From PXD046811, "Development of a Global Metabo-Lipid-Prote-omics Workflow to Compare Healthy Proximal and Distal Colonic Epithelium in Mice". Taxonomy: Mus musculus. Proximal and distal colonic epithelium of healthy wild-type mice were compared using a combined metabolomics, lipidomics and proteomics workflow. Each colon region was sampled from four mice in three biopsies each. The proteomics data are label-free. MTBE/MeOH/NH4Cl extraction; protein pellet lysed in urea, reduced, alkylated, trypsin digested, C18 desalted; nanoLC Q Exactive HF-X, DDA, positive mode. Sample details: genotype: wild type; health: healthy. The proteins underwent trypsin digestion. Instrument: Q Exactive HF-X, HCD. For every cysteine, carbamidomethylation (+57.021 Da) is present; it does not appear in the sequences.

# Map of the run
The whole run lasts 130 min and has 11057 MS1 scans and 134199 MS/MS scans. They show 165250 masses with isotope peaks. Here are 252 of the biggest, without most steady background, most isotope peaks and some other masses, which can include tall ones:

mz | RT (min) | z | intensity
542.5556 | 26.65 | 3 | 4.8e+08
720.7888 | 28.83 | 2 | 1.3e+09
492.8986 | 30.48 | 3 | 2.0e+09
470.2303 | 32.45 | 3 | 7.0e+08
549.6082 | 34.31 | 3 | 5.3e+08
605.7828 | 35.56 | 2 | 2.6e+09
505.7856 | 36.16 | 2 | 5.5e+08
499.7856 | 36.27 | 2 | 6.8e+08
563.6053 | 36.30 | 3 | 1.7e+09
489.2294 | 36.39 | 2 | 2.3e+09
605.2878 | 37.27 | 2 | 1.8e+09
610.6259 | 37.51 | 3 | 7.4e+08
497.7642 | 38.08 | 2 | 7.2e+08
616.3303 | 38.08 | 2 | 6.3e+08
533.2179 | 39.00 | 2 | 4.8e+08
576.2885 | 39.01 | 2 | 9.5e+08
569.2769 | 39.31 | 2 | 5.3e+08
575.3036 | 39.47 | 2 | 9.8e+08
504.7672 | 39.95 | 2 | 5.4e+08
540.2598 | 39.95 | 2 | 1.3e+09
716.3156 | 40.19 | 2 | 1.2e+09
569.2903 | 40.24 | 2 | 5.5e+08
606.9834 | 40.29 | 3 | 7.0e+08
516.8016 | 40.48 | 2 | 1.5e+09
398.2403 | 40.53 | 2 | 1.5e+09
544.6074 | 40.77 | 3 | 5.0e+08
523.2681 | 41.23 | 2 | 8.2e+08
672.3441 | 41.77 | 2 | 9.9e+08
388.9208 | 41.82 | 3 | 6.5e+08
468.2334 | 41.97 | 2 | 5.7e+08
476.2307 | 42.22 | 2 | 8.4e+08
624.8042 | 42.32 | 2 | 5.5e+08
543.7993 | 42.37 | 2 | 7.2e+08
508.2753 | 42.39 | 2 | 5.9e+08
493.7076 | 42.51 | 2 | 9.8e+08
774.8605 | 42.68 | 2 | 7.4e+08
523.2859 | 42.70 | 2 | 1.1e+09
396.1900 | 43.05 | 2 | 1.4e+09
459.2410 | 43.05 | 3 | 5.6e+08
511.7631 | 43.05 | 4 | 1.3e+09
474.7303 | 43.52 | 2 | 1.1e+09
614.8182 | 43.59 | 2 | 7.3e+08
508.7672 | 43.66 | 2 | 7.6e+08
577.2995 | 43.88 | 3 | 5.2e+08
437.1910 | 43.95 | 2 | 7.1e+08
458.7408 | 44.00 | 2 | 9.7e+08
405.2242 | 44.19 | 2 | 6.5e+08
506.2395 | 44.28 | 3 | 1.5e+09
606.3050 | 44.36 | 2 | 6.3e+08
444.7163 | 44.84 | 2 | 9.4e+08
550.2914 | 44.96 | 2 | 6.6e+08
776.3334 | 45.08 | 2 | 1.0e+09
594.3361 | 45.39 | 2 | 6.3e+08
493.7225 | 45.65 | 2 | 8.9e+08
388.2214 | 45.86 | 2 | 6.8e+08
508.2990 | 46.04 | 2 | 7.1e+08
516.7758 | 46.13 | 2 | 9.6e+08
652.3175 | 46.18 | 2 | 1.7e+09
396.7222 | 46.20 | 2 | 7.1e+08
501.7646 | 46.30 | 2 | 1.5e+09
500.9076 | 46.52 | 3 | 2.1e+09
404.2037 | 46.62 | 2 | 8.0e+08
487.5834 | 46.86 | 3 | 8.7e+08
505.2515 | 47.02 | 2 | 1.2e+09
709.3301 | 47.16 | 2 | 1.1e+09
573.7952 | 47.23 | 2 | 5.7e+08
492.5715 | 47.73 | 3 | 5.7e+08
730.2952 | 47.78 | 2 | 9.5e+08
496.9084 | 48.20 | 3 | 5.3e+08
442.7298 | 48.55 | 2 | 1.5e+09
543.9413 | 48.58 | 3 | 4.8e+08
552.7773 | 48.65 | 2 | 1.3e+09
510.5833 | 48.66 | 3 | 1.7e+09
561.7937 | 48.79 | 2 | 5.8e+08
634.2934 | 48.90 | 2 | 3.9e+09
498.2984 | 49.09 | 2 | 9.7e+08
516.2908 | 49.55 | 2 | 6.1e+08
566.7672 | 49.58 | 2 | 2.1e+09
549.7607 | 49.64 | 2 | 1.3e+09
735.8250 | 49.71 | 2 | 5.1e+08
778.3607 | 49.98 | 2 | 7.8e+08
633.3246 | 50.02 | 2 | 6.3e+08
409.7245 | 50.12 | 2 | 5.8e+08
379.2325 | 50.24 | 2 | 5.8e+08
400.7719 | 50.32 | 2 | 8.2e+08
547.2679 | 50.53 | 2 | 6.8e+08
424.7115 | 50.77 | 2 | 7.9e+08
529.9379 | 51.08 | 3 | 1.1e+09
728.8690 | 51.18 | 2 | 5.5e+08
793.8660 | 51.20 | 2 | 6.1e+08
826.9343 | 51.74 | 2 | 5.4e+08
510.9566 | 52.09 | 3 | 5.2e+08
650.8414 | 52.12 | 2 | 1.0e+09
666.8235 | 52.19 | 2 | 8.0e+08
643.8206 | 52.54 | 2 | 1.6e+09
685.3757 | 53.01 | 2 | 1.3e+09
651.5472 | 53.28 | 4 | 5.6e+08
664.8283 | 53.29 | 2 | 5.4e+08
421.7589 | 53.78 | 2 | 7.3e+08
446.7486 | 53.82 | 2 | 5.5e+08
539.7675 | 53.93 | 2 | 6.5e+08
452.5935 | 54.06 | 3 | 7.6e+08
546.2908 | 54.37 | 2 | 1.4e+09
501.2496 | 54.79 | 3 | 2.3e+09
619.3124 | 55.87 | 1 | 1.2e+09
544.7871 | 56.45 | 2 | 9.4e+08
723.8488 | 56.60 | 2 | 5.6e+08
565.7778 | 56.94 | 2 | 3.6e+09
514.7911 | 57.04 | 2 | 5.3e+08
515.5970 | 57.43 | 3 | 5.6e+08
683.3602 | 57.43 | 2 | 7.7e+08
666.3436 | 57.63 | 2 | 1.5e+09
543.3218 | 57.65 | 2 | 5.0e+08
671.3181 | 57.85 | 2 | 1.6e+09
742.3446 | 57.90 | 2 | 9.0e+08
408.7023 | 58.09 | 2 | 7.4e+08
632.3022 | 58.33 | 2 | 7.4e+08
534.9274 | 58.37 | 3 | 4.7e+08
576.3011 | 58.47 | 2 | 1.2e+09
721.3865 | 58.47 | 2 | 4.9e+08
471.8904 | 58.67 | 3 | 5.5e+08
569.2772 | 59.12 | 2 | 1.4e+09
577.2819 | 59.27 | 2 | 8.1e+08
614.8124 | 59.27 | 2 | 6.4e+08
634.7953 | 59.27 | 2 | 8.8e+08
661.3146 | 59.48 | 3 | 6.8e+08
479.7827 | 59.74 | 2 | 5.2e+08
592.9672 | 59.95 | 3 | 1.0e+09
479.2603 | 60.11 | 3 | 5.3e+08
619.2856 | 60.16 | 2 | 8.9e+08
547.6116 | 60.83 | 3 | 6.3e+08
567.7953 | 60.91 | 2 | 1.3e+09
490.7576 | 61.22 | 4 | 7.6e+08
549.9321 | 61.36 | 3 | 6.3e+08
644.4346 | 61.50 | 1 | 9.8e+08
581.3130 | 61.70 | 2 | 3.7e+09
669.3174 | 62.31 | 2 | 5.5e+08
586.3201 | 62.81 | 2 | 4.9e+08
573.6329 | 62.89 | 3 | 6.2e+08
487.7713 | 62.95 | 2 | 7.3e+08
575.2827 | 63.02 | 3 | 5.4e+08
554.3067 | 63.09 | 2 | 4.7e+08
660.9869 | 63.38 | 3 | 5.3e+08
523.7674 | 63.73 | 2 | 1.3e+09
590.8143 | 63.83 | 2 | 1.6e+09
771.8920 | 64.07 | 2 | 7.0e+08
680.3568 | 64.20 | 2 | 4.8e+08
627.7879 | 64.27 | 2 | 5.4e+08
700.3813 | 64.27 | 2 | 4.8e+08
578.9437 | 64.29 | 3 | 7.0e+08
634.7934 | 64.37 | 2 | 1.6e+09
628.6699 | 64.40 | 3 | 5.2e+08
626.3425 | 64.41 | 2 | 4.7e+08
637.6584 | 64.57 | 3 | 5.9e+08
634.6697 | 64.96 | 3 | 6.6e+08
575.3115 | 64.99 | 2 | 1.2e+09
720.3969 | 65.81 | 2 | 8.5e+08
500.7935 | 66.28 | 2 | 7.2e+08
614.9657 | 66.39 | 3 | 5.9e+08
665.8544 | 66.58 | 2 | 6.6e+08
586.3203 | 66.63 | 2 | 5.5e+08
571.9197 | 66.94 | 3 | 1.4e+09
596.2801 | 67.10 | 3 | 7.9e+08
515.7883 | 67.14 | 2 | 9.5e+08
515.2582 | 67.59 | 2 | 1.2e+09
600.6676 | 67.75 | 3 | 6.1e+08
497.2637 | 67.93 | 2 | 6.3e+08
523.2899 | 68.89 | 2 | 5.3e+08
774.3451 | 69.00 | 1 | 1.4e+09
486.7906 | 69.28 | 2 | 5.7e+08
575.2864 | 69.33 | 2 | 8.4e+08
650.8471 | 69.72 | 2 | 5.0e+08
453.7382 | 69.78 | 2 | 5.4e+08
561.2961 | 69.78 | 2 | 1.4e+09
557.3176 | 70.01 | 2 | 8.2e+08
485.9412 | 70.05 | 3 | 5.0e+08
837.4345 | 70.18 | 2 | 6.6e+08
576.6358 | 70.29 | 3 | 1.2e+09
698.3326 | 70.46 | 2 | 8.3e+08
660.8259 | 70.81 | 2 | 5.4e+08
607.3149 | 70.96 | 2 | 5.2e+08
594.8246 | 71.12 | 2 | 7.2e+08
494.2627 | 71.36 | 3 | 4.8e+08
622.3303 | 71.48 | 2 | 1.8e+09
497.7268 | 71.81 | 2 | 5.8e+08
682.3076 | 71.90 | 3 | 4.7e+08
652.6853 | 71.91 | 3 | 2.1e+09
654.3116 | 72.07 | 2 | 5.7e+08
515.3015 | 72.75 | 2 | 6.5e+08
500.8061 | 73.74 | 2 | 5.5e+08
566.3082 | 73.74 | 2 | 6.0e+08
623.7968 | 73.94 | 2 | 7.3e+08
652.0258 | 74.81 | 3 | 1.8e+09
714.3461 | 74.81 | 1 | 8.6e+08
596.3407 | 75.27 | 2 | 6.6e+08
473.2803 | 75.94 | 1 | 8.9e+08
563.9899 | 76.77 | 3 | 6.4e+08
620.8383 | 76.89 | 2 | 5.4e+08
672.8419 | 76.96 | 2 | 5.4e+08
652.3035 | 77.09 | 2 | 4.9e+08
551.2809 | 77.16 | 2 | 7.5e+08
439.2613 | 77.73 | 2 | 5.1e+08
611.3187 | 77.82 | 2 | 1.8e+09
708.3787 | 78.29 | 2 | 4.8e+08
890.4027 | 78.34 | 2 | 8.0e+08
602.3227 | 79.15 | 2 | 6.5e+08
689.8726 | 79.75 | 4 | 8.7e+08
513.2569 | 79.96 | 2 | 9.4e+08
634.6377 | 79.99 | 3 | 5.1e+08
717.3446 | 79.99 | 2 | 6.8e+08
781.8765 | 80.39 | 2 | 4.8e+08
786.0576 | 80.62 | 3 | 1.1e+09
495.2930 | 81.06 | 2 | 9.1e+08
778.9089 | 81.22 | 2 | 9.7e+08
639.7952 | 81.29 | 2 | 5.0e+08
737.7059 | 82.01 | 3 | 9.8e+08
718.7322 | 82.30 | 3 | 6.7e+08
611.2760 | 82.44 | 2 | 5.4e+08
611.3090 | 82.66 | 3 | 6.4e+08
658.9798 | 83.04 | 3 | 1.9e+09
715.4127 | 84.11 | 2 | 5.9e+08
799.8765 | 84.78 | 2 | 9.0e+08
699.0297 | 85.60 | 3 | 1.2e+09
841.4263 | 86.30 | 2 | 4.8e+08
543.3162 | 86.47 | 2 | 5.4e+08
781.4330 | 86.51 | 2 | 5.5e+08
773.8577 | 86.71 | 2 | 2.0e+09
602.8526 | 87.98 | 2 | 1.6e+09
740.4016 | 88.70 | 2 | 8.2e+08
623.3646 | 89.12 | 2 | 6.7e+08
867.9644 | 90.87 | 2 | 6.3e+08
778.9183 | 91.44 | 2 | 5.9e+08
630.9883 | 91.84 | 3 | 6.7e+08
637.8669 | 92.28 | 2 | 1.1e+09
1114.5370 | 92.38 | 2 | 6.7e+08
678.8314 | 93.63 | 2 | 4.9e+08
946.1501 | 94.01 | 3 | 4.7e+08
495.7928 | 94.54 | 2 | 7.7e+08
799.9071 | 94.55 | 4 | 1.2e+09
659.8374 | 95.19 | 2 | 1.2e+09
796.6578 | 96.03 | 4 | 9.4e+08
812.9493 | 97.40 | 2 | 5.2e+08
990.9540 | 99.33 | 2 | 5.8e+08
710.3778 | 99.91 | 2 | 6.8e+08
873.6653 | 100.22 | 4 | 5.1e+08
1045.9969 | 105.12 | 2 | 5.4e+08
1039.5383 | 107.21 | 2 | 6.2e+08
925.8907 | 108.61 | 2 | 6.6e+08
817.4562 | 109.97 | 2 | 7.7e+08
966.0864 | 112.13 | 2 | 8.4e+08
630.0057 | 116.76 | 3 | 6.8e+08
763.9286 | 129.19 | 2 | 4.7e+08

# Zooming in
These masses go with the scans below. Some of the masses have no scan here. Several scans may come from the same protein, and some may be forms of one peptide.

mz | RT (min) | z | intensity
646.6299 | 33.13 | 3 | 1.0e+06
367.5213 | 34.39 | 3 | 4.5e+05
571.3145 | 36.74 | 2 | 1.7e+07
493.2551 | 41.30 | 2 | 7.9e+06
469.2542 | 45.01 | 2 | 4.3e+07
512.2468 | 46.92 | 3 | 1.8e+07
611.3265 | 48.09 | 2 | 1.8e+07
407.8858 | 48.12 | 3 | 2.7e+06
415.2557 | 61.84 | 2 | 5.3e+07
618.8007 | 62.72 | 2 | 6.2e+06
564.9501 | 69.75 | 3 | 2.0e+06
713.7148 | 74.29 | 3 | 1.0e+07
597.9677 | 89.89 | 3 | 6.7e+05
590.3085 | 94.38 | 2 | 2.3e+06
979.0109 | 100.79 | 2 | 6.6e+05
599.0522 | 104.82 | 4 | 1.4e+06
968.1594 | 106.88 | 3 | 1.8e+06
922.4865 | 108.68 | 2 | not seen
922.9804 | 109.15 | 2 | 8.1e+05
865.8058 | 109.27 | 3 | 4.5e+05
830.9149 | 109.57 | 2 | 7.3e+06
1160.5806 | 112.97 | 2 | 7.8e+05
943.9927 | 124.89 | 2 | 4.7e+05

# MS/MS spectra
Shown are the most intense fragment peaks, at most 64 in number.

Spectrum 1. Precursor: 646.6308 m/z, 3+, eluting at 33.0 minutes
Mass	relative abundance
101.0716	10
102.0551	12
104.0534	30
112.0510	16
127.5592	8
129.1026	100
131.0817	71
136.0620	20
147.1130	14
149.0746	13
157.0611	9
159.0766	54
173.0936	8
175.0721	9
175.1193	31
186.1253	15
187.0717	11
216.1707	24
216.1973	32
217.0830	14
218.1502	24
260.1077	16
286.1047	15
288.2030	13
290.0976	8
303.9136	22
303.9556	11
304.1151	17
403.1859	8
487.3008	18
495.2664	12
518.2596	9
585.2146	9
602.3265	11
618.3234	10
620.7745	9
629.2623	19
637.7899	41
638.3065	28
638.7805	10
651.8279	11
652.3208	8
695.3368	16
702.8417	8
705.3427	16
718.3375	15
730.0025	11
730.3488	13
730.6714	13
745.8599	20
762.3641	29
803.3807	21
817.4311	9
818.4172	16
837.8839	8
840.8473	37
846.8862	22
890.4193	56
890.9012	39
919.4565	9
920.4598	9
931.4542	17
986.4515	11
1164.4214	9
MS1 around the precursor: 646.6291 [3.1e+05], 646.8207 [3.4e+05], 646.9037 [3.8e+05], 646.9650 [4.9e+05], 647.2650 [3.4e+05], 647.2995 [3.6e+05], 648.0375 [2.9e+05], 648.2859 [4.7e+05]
Leading candidate: SASSDTSEELNSQDSPKR, probability 0.99
Fragment matches:
175.1193 y1+
487.3008 y4+
602.3265 y5+
817.4311 y7+
931.4542 y8+
651.8279 y11++
695.3368 y12++
745.8599 y13++
803.3807 y14++
846.8862 y15++
890.4193 y16++
159.0766 b2+
837.8839 y15-H2O++
131.0817 a2+
286.1047 SDT-H2O internal
290.0976 SSD internal
304.1151 SDT internal
101.0716 imm. Q
102.0551 imm. E

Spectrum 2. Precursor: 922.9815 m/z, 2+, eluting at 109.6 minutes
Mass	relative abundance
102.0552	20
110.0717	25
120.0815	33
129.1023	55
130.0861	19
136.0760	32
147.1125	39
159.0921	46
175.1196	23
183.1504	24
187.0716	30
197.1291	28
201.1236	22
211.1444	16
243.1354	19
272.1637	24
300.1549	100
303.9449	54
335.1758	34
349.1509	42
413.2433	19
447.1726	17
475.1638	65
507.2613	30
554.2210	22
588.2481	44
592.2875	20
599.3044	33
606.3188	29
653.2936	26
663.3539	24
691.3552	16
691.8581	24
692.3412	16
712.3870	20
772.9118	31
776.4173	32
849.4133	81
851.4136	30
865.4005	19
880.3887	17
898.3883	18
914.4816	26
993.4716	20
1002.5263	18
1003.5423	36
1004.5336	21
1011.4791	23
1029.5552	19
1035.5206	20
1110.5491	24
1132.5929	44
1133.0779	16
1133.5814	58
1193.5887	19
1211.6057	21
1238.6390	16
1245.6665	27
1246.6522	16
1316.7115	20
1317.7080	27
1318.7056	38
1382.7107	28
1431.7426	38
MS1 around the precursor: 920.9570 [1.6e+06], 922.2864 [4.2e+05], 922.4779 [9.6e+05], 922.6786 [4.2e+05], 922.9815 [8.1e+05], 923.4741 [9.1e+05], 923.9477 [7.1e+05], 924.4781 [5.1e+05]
Leading candidate: DAILDALENLSGDELKK with an M+1 precursor, probability 0.90
Fragment matches:
147.1125 y1+
776.4173 y7+
1003.5423 y9+
1132.5929 y10+
1245.6665 y11+
1316.7115 y12+
1431.7426 y13+
772.9118 y14++
187.0716 b2+
300.1549 b3+
413.2433 b4+
599.3044 b6+
712.3870 b7+
129.1023 y1-H2O+
130.0861 y1-NH3+
272.1637 a3+
102.0552 imm. E
1317.7080 y12+ isotope
1318.7056 y12+ 2nd isotope

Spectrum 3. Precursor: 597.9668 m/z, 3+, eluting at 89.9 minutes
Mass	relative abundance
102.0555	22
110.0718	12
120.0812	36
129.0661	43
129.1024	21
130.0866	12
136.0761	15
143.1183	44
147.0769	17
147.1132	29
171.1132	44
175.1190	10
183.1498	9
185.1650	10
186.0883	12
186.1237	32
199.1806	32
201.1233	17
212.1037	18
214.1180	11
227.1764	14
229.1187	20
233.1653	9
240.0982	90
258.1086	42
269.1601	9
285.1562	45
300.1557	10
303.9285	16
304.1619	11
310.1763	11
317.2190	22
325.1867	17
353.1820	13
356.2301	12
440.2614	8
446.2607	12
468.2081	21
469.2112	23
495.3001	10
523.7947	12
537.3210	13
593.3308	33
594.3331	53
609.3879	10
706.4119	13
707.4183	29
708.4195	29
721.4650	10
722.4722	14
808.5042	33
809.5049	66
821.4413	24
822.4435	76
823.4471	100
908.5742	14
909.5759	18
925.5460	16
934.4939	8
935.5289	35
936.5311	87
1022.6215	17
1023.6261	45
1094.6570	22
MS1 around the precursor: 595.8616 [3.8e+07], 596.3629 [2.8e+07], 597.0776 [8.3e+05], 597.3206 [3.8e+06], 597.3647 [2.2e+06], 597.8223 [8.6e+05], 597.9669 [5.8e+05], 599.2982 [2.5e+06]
Leading candidate: no peptide assigned

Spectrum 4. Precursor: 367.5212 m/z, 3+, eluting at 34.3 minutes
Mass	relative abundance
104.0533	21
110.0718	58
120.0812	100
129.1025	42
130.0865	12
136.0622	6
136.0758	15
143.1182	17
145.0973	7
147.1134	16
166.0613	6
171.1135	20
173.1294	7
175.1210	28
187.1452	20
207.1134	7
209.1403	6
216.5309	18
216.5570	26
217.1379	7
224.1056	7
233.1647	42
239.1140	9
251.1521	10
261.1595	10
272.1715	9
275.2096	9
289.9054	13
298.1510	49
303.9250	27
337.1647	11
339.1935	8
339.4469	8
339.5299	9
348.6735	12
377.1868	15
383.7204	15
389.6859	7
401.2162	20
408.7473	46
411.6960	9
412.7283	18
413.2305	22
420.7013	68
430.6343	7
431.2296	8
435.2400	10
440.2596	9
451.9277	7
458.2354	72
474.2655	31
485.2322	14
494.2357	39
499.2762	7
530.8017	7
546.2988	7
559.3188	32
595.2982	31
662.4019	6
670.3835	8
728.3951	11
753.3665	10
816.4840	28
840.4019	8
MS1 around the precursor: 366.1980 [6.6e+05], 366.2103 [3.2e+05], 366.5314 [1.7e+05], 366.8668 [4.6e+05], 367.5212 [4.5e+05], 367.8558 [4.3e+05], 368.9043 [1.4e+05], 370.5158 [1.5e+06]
Leading candidate: LFSGTHGPER, probability 0.99
Fragment matches:
175.1210 y1+
401.2162 y3+
458.2354 y4+
595.2982 y5+
298.1510 y5++
348.6735 y6++
753.3665 y7+
377.1868 y7++
840.4019 y8+
420.7013 y8++
494.2357 y9++
261.1595 b2+
411.6960 y8-H2O++
485.2322 y9-H2O++
233.1647 a2+
239.1140 TH internal
110.0718 imm. H
120.0812 imm. F

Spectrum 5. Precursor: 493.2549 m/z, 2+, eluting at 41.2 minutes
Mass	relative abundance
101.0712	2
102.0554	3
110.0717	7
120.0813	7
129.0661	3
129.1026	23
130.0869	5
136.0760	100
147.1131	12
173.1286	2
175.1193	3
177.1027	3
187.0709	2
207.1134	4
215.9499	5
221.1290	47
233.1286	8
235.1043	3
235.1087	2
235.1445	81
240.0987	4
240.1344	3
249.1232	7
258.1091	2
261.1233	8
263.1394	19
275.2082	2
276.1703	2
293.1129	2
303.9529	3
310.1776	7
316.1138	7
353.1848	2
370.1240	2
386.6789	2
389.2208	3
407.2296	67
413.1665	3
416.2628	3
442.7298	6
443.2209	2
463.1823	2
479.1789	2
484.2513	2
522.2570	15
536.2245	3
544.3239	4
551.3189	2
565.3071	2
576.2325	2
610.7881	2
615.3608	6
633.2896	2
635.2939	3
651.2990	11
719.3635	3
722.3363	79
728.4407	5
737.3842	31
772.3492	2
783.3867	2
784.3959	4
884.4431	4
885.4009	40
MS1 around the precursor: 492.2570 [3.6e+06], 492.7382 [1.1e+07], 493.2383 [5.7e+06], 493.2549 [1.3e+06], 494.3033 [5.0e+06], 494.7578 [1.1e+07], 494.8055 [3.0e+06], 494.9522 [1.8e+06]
Leading candidate: TFGEEFKK, probability 0.99
Fragment matches:
147.1131 y1+
275.2082 y2+
551.3189 y4+
737.3842 y6+
442.7298 y7++
249.1232 b2+
129.1026 y1-H2O+
130.0869 y1-NH3+
221.1290 a2+
484.2513 precursor-H2O++
102.0554 imm. E
120.0813 imm. F
Likely also present: VYAEDPYK [z=2] - b2+ 263.1394, y2+ 310.1776, y3+ 407.2296, y4+ 522.2570, y5+ 651.2990, y6+ 722.3363, y7+ 885.4009

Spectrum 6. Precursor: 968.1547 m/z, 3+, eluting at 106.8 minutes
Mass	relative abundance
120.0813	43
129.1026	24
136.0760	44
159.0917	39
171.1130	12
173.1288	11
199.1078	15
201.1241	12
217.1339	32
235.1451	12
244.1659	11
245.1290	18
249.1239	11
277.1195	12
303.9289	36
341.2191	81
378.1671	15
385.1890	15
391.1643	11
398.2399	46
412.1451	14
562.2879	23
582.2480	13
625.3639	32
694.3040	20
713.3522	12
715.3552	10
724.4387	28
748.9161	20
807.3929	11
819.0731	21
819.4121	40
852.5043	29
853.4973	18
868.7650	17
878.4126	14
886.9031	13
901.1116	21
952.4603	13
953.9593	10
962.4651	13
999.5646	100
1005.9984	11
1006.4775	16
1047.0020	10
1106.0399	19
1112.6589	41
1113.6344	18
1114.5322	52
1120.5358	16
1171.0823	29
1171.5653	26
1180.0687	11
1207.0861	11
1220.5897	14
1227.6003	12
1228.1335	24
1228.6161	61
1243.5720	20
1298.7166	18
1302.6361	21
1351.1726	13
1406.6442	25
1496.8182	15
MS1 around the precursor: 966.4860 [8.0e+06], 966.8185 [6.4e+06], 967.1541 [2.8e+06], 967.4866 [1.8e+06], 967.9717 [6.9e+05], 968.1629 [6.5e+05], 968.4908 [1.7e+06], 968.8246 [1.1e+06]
Leading candidate: EGQDVALKADSEYPTWLFQVNLGPPK, probability 0.90
Fragment matches:
244.1659 y2+
341.2191 y3+
171.1130 y3++
398.2399 y4+
625.3639 y6+
724.4387 y7+
852.5043 y8+
999.5646 y9+
1112.6589 y10+
1298.7166 y11+
1496.8182 y13+
748.9161 y13++
713.3522 b7+
1114.5322 b11+
1243.5720 b12+
1406.6442 b13+
952.4603 b17++
129.1026 y1-H2O+
1228.1335 y22-H2O++
412.1451 b4-H2O+
582.2480 b6-H2O+
886.9031 b16-H2O++
962.4651 precursor-NH3+++
199.1078 PT internal
385.1890 PTW internal
120.0813 imm. F
136.0760 imm. Y
159.0917 imm. W

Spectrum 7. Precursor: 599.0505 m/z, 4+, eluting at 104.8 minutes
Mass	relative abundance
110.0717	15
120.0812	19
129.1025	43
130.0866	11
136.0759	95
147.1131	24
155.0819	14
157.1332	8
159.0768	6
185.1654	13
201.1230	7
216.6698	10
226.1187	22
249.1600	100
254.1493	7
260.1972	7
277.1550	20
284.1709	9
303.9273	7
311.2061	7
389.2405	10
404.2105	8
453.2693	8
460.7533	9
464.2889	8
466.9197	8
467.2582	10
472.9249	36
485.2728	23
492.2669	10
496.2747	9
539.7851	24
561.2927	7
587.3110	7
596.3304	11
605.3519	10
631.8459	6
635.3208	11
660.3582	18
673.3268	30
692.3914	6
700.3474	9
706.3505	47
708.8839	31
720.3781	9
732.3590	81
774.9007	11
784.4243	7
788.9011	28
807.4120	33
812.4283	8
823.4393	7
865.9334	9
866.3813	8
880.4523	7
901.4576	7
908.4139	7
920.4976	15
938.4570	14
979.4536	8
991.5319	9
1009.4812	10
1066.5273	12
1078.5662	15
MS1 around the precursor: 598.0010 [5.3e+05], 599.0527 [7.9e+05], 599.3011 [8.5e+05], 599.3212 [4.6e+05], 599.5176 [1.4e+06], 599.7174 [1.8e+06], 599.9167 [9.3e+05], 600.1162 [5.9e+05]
Leading candidate: YIVN(deam)GSHEANKLQDMLDGFIK, probability 0.70; YIVNGSHEAN(deam)KLQDMLDGFIK, probability 0.20
Fragment matches, assuming the first:
147.1131 y1+
260.1972 y2+
464.2889 y4+
823.4393 y7+
1066.5273 y9+
1009.4812 y18++
673.3268 y18+++
706.3505 y19+++
277.1550 b2+
129.1025 y1-H2O+
130.0866 y1-NH3+
249.1600 a2+
485.2728 KLQD internal
110.0717 imm. H
120.0812 imm. F
136.0759 imm. Y

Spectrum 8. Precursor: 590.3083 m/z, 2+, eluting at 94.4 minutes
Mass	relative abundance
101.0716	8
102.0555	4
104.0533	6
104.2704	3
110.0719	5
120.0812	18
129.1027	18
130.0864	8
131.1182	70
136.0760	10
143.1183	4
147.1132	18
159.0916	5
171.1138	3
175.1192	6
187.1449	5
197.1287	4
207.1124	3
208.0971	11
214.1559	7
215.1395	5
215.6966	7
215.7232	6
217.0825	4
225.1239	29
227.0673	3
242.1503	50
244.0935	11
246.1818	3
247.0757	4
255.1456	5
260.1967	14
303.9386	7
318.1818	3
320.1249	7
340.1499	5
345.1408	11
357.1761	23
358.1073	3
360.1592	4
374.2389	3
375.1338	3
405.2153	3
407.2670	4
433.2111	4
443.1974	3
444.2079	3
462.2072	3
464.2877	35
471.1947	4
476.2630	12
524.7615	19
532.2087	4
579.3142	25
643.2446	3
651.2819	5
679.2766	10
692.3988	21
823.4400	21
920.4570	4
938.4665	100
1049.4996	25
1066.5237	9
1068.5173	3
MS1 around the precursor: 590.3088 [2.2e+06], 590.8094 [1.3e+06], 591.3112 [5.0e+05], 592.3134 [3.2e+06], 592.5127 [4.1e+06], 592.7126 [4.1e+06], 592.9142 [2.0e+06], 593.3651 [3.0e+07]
Leading candidate: LQDMLDGFIK, probability 0.99
Fragment matches:
147.1132 y1+
260.1967 y2+
407.2670 y3+
464.2877 y4+
579.3142 y5+
692.3988 y6+
823.4400 y7+
938.4665 y8+
1066.5237 y9+
242.1503 b2+
357.1761 b3+
129.1027 y1-H2O+
130.0864 y1-NH3+
920.4570 y8-H2O+
1049.4996 y9-NH3+
524.7615 y9-H2O++
225.1239 b2-NH3+
340.1499 b3-NH3+
471.1947 b4-NH3+
214.1559 a2+
244.0935 QD internal
247.0757 DM internal
318.1818 GFI internal
320.1249 DGF internal
360.1592 DML internal
375.1338 QDM internal
433.2111 LDGF internal
101.0716 imm. Q
104.0533 imm. M
120.0812 imm. F

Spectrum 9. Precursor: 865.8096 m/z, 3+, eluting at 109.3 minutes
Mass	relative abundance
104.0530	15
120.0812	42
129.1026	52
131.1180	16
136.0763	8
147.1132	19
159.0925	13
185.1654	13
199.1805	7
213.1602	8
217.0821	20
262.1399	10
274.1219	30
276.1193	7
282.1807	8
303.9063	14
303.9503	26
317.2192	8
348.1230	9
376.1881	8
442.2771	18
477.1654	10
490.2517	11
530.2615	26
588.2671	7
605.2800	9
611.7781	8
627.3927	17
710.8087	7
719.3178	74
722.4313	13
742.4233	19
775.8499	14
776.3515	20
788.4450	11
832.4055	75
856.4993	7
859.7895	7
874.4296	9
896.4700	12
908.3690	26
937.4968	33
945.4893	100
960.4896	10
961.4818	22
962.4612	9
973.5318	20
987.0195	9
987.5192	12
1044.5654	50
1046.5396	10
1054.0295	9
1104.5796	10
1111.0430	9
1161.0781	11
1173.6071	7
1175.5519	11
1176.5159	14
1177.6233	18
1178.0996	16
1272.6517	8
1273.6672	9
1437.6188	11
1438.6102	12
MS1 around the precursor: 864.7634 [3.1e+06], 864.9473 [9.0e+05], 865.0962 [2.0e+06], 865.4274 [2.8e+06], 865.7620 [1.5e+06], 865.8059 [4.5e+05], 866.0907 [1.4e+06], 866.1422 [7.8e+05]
Leading candidate: KLFSFVPSWNLTCKDSLLQALK, probability 0.60
Fragment matches:
147.1132 y1+
937.4968 y16++
987.0195 y17++
1177.6233 y20++
722.4313 b6+
129.1026 y1-H2O+
859.7895 precursor-H2O+++
120.0812 imm. F
159.0925 imm. W
987.5192 y17++ isotope

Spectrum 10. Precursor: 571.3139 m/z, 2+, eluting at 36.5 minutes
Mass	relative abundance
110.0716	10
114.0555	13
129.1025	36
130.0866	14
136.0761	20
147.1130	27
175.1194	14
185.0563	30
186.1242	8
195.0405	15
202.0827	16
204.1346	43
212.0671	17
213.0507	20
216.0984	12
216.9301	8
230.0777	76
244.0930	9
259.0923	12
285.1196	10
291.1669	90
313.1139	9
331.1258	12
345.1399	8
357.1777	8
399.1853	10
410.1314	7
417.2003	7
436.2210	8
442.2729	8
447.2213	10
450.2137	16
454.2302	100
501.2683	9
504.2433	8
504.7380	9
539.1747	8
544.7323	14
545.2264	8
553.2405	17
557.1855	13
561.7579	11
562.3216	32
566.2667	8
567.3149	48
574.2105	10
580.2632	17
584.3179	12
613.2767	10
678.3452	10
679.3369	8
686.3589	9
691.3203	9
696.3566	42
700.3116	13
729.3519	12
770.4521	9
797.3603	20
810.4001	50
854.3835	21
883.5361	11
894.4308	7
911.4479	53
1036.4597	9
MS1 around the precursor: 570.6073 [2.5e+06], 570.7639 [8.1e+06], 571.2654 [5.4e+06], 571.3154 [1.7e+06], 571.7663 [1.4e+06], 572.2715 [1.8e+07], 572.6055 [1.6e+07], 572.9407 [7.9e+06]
Leading candidate: EELLRPQEK, probability 0.90
Fragment matches:
147.1130 y1+
501.2683 y4+
770.4521 y6+
883.5361 y7+
442.2729 y7++
259.0923 b2+
129.1025 y1-H2O+
130.0866 y1-NH3+
Likely also present: DNTNEIYSGK [z=2] - y2+ 204.1346, b2+ 230.0777, y3+ 291.1669, b3+ 331.1258, y4+ 454.2302, y5+ 567.3149, b5+ 574.2105, y6+ 696.3566, y7+ 810.4001, y8+ 911.4479

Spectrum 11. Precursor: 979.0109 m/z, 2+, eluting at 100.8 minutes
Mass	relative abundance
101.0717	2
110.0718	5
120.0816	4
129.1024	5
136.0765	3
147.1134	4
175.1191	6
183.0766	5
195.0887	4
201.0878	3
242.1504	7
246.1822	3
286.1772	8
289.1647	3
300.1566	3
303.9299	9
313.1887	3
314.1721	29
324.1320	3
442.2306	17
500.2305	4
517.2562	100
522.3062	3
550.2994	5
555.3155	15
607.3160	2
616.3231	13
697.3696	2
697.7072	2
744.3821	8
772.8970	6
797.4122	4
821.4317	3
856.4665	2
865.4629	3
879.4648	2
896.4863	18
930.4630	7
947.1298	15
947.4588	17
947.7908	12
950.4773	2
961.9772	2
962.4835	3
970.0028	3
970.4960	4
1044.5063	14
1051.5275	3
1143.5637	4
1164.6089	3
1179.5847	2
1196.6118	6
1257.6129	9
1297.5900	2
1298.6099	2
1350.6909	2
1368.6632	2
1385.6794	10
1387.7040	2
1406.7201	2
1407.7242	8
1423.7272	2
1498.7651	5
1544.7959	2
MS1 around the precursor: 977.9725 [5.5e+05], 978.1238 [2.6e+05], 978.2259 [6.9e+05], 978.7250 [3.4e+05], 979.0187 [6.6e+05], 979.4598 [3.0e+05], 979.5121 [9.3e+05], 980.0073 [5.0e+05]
Leading candidate: LDALHGSVLTEGQYQAVR, probability 0.99
Fragment matches:
175.1191 y1+
821.4317 y7+
950.4773 y8+
1051.5275 y9+
1164.6089 y10+
1350.6909 y12+
1407.7242 y13+
1544.7959 y14+
772.8970 y14++
300.1566 b3+
550.2994 b5+
607.3160 b6+
517.2562 y9-H2O++
522.3062 a5+
970.0028 precursor-H2O++
970.4960 precursor-NH3++
101.0717 imm. Q
110.0718 imm. H
136.0765 imm. Y

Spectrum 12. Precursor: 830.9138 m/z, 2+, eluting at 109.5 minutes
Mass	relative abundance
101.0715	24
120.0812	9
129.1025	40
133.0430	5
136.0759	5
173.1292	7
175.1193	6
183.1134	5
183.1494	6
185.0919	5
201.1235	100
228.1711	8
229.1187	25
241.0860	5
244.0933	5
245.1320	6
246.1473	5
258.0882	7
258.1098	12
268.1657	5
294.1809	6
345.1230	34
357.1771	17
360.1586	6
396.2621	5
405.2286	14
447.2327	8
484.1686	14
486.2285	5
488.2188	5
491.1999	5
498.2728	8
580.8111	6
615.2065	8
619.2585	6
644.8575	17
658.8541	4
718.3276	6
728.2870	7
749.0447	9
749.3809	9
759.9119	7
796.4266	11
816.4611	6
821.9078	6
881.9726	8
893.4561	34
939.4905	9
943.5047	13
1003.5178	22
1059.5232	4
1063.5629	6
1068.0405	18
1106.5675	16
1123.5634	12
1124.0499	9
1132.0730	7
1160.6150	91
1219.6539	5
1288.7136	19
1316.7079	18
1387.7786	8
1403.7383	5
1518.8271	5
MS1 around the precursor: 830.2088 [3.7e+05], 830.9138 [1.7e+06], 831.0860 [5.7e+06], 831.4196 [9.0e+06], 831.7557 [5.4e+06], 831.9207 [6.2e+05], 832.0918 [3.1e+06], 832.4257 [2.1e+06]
Leading candidate: CPSPIYFANIGFFK, probability 0.99
Fragment matches:
294.1809 y2+
498.2728 y4+
796.4266 y7+
943.5047 y8+
1106.5675 y9+
1219.6539 y10+
1316.7079 y11+
658.8541 y11++
1403.7383 y12+
258.0882 b2+
345.1230 b3+
718.3276 b6+
129.1025 y1-H2O+
133.0430 a1+
821.9078 precursor-H2O++
120.0812 imm. F
136.0759 imm. Y

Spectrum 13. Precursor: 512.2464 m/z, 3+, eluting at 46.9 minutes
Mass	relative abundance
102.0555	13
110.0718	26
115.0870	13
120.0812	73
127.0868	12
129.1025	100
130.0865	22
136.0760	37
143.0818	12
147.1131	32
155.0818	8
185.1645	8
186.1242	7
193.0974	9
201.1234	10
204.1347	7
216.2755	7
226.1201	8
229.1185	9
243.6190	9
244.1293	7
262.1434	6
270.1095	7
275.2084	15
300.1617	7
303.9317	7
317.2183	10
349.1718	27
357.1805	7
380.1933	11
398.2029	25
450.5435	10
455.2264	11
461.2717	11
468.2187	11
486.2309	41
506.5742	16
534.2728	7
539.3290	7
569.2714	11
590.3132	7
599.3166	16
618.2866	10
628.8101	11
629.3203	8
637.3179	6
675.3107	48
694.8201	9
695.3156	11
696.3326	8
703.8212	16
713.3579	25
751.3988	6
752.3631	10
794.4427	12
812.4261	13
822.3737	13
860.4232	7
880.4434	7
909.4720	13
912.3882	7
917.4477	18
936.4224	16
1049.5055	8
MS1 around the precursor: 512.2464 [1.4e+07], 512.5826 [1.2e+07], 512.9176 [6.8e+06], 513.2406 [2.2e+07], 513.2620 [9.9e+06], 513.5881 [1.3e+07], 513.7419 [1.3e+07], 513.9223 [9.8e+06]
Leading candidate: KGPN(deam)GYGFNLHSDK, probability 0.98
Fragment matches:
147.1131 y1+
262.1434 y2+
349.1718 y3+
486.2309 y4+
243.6190 y4++
599.3166 y5+
300.1617 y5++
713.3579 y6+
357.1805 y6++
860.4232 y7+
917.4477 y8+
569.2714 y10++
450.5435 y12+++
703.8212 y13++
186.1242 b2+
398.2029 b4+
455.2264 b5+
618.2866 b6+
675.3107 b7+
822.3737 b8+
936.4224 b9+
1049.5055 b10+
694.8201 b13++
129.1025 y1-H2O+
130.0865 y1-NH3+
244.1293 y2-H2O+
468.2187 y4-H2O+
696.3326 y6-NH3+
695.3156 y13-NH3++
380.1933 b4-H2O+
506.5742 precursor-NH3+++
127.0868 GP-CO internal
155.0818 GP internal
270.1095 GPN(deam) internal
110.0718 imm. H
120.0812 imm. F
136.0760 imm. Y

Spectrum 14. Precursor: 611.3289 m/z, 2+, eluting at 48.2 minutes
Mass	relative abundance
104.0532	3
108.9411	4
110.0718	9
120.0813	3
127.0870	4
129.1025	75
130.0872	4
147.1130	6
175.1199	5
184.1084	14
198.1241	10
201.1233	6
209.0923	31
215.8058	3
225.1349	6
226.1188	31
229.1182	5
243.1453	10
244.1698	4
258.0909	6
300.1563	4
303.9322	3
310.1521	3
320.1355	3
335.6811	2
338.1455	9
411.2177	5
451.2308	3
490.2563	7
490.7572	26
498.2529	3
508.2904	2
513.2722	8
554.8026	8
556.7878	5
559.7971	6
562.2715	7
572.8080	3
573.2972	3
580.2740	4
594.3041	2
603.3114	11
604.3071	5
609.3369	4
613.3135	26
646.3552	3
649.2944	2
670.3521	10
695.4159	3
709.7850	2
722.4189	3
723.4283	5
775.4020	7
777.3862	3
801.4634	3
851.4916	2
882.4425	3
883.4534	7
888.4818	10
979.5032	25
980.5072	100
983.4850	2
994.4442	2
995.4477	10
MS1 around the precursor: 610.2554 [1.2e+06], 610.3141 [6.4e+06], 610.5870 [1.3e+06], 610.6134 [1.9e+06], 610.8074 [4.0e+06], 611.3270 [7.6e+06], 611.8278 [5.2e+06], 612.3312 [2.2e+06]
Leading candidate: NKPCITYGLR, probability 0.90
Fragment matches:
175.1199 y1+
508.2904 y4+
609.3369 y5+
722.4189 y6+
979.5032 y8+
490.2563 y8++
243.1453 b2+
613.3135 b5+
225.1349 b2-H2O+
226.1188 b2-NH3+

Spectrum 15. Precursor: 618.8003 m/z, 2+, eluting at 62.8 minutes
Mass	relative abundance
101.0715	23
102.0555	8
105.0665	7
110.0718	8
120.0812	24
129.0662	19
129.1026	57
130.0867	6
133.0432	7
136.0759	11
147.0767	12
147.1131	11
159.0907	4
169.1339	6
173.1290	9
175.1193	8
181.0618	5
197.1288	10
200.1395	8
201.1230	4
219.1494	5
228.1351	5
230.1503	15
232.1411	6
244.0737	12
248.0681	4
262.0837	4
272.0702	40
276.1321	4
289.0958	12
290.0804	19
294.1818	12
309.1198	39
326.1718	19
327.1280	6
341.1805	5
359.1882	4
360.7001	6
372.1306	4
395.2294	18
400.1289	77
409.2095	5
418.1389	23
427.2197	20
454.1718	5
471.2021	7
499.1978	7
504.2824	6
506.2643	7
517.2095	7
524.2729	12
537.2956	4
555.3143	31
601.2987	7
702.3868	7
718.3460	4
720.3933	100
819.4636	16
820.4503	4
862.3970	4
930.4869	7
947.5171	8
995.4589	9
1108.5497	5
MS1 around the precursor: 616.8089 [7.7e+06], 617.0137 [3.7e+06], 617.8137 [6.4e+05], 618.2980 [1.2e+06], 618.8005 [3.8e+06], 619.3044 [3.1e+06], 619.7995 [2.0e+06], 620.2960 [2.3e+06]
Leading candidate: ECQVPVETKF, probability 0.99
Fragment matches:
294.1818 y2+
395.2294 y3+
524.2729 y4+
720.3933 y6+
360.7001 y6++
819.4636 y7+
947.5171 y8+
290.0804 b2+
418.1389 b3+
517.2095 b4+
506.2643 y4-H2O+
702.3868 y6-H2O+
930.4869 y8-NH3+
272.0702 b2-H2O+
400.1289 b3-H2O+
499.1978 b4-H2O+
102.0555 a1+
262.0837 a2+
169.1339 VP-CO internal
197.1288 VP internal
200.1395 QV-CO internal
228.1351 QV internal
230.1503 TK internal
289.0958 CQ internal
326.1718 PVE internal
427.2197 PVET internal
555.3143 PVETK internal
101.0715 imm. Q
120.0812 imm. F
133.0432 imm. C(cam)

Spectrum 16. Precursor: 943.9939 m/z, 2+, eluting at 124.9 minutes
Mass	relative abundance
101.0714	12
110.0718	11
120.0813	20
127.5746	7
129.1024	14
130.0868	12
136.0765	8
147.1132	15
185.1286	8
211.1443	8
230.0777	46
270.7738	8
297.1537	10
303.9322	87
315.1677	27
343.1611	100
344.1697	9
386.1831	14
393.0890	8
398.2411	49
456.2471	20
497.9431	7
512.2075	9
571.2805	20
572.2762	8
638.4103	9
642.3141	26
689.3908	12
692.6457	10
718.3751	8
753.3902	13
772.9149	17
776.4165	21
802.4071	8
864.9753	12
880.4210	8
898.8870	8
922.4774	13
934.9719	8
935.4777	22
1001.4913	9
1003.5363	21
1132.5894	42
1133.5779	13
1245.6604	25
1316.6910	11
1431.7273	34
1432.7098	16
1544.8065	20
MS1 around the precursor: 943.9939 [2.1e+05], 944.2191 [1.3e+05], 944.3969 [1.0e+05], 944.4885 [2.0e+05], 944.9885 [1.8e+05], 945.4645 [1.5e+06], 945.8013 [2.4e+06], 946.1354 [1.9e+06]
Leading candidate: (carb)-DAILDALENLSGDELKK, probability 0.85
Fragment matches:
147.1132 y1+
689.3908 y6+
776.4165 y7+
1003.5363 y9+
1132.5894 y10+
1245.6604 y11+
1316.6910 y12+
1431.7273 y13+
1544.8065 y14+
772.9149 y14++
864.9753 y16++
230.0777 b2+
343.1611 b3+
456.2471 b4+
571.2805 b5+
642.3141 b6+
129.1024 y1-H2O+
130.0868 y1-NH3+
315.1677 a3+
934.9719 precursor-H2O++
935.4777 precursor-NH3++
185.1286 AI internal

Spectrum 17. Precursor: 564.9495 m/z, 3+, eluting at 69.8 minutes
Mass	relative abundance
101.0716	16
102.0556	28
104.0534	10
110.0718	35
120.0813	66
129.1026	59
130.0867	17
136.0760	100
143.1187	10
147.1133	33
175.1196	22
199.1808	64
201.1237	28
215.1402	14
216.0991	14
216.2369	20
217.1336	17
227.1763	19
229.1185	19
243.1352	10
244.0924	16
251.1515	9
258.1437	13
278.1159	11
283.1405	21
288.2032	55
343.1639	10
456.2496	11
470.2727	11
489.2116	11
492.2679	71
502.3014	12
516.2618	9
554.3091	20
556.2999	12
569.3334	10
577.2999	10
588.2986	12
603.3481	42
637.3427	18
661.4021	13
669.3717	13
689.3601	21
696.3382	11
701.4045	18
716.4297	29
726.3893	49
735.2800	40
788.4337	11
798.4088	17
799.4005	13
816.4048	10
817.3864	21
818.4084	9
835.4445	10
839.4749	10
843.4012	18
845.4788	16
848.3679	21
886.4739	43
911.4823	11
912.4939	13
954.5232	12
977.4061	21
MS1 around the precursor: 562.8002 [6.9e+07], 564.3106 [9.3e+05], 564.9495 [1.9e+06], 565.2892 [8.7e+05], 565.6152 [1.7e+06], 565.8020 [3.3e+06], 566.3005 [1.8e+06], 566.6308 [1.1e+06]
Leading candidate: KCEAMDLEISQLQK, probability 0.90
Fragment matches:
147.1133 y1+
603.3481 y5+
716.4297 y6+
845.4788 y7+
489.2116 b4+
735.2800 b6+
848.3679 b7+
977.4061 b8+
129.1026 y1-H2O+
130.0867 y1-NH3+
258.1437 y2-NH3+
101.0716 imm. Q
102.0556 imm. E
104.0534 imm. M
Likely also present: IINEVKPTEIYNLGAQSHVK [z=4] - b2+ 227.1763, y4+ 470.2727, b5+ 569.3334, y6+ 669.3717, y7+ 726.3893, y8+ 839.4749

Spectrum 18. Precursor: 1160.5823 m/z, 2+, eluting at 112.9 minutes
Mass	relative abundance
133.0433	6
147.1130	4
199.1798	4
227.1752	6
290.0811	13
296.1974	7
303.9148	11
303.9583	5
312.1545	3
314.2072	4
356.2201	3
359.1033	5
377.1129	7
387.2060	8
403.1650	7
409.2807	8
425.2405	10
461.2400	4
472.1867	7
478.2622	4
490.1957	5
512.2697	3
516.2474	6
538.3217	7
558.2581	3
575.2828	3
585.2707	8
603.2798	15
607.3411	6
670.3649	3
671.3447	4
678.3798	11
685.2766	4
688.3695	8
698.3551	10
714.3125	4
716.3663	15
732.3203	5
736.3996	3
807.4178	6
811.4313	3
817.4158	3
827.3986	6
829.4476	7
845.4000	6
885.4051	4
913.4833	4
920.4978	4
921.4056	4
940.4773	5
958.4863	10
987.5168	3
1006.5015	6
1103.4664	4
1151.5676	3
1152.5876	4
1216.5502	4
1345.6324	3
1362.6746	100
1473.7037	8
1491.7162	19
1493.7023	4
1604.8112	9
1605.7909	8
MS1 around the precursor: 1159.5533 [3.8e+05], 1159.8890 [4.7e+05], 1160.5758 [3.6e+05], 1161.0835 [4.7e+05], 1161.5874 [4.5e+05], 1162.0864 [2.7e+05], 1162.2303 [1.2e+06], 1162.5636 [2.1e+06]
Leading candidate: LLCESLLEPGCQLESLW(diox)IK, probability 0.90
Fragment matches:
147.1130 y1+
478.2622 y3+
678.3798 y5+
807.4178 y6+
920.4978 y7+
1362.6746 y11+
1491.7162 y12+
1604.8112 y13+
227.1752 b2+
387.2060 b3+
516.2474 b4+
603.2798 b5+
716.3663 b6+
829.4476 b7+
958.4863 b8+
461.2400 y3-NH3+
1345.6324 y11-NH3+
1473.7037 y12-H2O+
585.2707 b5-H2O+
698.3551 b6-H2O+
811.4313 b7-H2O+
940.4773 b8-H2O+
199.1798 a2+
575.2828 a5+
688.3695 a6+
1151.5676 precursor-H2O++
290.0811 CE internal
296.1974 SLL-H2O internal
314.2072 SLL internal
356.2201 LLE internal
359.1033 CES-H2O internal
377.1129 CES internal
403.1650 LCE internal
490.1957 LCES internal
133.0433 imm. C(cam)

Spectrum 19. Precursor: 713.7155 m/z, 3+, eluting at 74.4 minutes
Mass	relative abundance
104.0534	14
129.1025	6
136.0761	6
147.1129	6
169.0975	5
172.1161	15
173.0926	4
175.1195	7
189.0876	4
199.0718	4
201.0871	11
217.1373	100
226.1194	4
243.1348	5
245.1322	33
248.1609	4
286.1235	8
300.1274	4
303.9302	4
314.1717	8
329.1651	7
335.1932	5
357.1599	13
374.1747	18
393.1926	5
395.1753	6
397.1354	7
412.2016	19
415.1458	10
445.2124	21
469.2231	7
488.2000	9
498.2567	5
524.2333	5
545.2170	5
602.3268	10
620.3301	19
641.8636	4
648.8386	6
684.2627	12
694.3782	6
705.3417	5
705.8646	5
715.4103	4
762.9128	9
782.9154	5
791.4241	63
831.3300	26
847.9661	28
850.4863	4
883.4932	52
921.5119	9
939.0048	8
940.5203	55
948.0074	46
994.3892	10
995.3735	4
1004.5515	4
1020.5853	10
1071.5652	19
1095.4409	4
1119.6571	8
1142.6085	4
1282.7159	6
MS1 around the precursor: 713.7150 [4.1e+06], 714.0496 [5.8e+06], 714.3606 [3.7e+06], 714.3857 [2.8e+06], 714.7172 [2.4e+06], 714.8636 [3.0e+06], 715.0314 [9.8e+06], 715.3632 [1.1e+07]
Leading candidate: MIEAIGNQYVVARPVYSTK, probability 0.99
Fragment matches:
147.1129 y1+
248.1609 y2+
335.1932 y3+
498.2567 y4+
694.3782 y6+
850.4863 y7+
921.5119 y8+
1020.5853 y9+
1119.6571 y10+
1282.7159 y11+
641.8636 y11++
762.9128 y13++
791.4241 y14++
847.9661 y15++
883.4932 y16++
948.0074 y17++
1004.5515 y18++
245.1322 b2+
374.1747 b3+
445.2124 b4+
129.1025 y1-H2O+
782.9154 y14-NH3++
939.0048 y17-H2O++
217.1373 a2+
173.0926 EA-CO internal
189.0876 ST internal
201.0871 EA internal
243.1348 IE internal
314.1717 IEA internal
104.0534 imm. M
136.0761 imm. Y
Likely also present: ESDTYFCMSMR [z=2] - y1+ 175.1195, y3+ 393.1926, y4+ 524.2333, y5+ 684.2627, y6+ 831.3300, y7+ 994.3892, y8+ 1095.4409

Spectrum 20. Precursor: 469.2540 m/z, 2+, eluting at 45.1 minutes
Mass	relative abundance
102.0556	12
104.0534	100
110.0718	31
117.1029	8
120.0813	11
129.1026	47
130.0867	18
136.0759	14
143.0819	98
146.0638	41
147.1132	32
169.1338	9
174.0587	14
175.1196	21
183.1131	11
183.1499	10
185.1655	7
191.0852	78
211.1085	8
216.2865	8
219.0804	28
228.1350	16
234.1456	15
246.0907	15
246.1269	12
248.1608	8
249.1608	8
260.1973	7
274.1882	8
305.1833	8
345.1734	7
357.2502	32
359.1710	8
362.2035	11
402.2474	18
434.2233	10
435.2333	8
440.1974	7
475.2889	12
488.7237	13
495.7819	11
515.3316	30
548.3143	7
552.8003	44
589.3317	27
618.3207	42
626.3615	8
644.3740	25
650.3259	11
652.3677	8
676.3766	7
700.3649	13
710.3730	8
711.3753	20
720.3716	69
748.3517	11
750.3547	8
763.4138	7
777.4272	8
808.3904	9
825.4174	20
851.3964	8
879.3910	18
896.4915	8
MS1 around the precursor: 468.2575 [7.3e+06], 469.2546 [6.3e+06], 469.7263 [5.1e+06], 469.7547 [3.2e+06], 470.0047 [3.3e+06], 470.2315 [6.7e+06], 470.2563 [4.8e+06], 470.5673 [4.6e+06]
Leading candidate: LNYIEGTK, probability 0.90
Fragment matches:
147.1132 y1+
248.1608 y2+
305.1833 y3+
434.2233 y4+
710.3730 y6+
228.1350 b2+
129.1026 y1-H2O+
130.0867 y1-NH3+
211.1085 b2-NH3+
102.0556 imm. E
136.0759 imm. Y
Likely also present: KPHAESLELQVR [z=3] - y1+ 175.1196, y2+ 274.1882, y3+ 402.2474, y4+ 515.3316, y5+ 644.3740, b6+ 650.3259, b7+ 763.4138

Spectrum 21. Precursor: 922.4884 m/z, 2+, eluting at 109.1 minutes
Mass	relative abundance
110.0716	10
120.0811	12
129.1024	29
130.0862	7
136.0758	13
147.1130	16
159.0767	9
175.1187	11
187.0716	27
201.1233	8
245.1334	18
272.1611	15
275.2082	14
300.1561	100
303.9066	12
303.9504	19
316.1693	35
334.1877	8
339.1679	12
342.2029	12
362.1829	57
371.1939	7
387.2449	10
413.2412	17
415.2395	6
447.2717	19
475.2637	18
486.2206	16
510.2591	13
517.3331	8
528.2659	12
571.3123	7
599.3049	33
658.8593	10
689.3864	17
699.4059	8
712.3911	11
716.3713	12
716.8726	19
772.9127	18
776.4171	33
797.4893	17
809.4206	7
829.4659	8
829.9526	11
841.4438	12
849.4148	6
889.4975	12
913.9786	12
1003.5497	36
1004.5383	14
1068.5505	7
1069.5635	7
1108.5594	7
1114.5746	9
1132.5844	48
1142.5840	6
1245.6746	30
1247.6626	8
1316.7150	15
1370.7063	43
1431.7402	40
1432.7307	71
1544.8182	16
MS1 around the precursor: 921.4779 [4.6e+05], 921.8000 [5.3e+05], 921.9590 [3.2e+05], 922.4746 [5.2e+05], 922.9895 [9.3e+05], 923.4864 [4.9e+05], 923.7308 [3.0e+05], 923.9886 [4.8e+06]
Against scan 16, this peptide measures about 43.01 Da lighter. Shared peaks include that scan's y7+, y9+, y10+, y11+, y12+, y13+, y14+ and y14++. Moved by the same mass: that scan's b2+ to 187.0716, b3+ to 300.1561, b4+ to 413.2412, b5+ to 528.2659, b6+ to 599.3049.
Leading candidate: DAILDALENLSGDELKK, probability 0.99
Fragment matches:
147.1130 y1+
275.2082 y2+
517.3331 y4+
689.3864 y6+
776.4171 y7+
889.4975 y8+
1003.5497 y9+
1132.5844 y10+
1245.6746 y11+
1316.7150 y12+
658.8593 y12++
1431.7402 y13+
716.3713 y13++
1544.8182 y14+
772.9127 y14++
829.4659 y15++
187.0716 b2+
300.1561 b3+
413.2412 b4+
528.2659 b5+
599.3049 b6+
712.3911 b7+
841.4438 b8+
1068.5505 b10+
129.1024 y1-H2O+
130.0862 y1-NH3+
1114.5746 y10-H2O+
510.2591 b5-H2O+
159.0767 a2+
272.1611 a3+
571.3123 a6+
913.9786 precursor-NH3++
201.1233 LS internal
342.2029 ILD internal
716.8726 y13++ isotope

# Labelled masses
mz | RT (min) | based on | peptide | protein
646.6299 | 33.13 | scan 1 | SASSDTSEELNSQDSPKR | Nherf1
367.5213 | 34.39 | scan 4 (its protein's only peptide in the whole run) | LFSGTHGPER | Mdc1 (rests on one peptide)
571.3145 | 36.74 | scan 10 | EELLRPQEK | Nherf1
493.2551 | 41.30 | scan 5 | TFGEEFKK | Slc26a3
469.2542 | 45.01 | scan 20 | LNYIEGTK | Cndp2
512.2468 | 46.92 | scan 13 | KGPN(deam)GYGFNLHSDK | Nherf1
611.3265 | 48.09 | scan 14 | NKPCITYGLR | Cndp2
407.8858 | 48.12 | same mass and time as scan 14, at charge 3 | NKPCITYGLR | Cndp2
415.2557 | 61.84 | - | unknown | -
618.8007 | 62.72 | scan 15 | ECQVPVETKF | Slc26a3
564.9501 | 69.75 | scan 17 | KCEAMDLEISQLQK | Gbp7
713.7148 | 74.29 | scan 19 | MIEAIGNQYVVARPVYSTK | Slc26a3
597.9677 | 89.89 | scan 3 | unknown | -
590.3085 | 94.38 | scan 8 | LQDMLDGFIK | Eif5
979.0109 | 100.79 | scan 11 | LDALHGSVLTEGQYQAVR | Pycard
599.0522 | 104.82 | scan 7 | YIVN(deam)GSHEANKLQDMLDGFIK (site uncertain) | Eif5
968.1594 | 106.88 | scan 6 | EGQDVALKADSEYPTWLFQVNLGPPK | Mrpl54
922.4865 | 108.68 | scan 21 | DAILDALENLSGDELKK | Pycard
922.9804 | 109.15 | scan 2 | DAILDALENLSGDELKK with an M+1 precursor | Pycard
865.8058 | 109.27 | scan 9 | KLFSFVPSWNLTCKDSLLQALK (uncertain) | Pycard, if the peptide is right
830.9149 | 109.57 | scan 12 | CPSPIYFANIGFFK | Slc26a3
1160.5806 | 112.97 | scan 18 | LLCESLLEPGCQLESLW(diox)IK | Rnh1
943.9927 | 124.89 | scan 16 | (carb)-DAILDALENLSGDELKK | Pycard

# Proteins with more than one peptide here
- Scans 1, 10 and 13: 3 peptides of Na(+)/H(+) exchange regulatory cofactor NHE-RF1 (Nherf1, P70441). These scans cover residues 108-116, 154-167 and 283-300 of its 355 residues.
- Scans 2, 11, 16 and 21: 2 peptides of Apoptosis-associated speck-like protein containing a CARD (Pycard, Q9EPB4). These scans cover residues 6-22 and 131-148 of its 193 residues. Scan 9 may belong here too.
- Scans 5, 12, 15 and 19: 4 peptides of Chloride anion exchanger (Slc26a3, Q9WVC8). These scans cover residues 1-27, 533-546 and 748-757 of its 757 residues.
- Scans 7 and 8: 2 peptides of Eukaryotic translation initiation factor 5 (Eif5, P59325). These scans cover residues 74-94 of its 429 residues.
- Scans 14 and 20: 2 peptides of Cytosolic non-specific dipeptidase (Cndp2, Q9D1A2). These scans cover residues 202-211 and 454-461 of its 475 residues.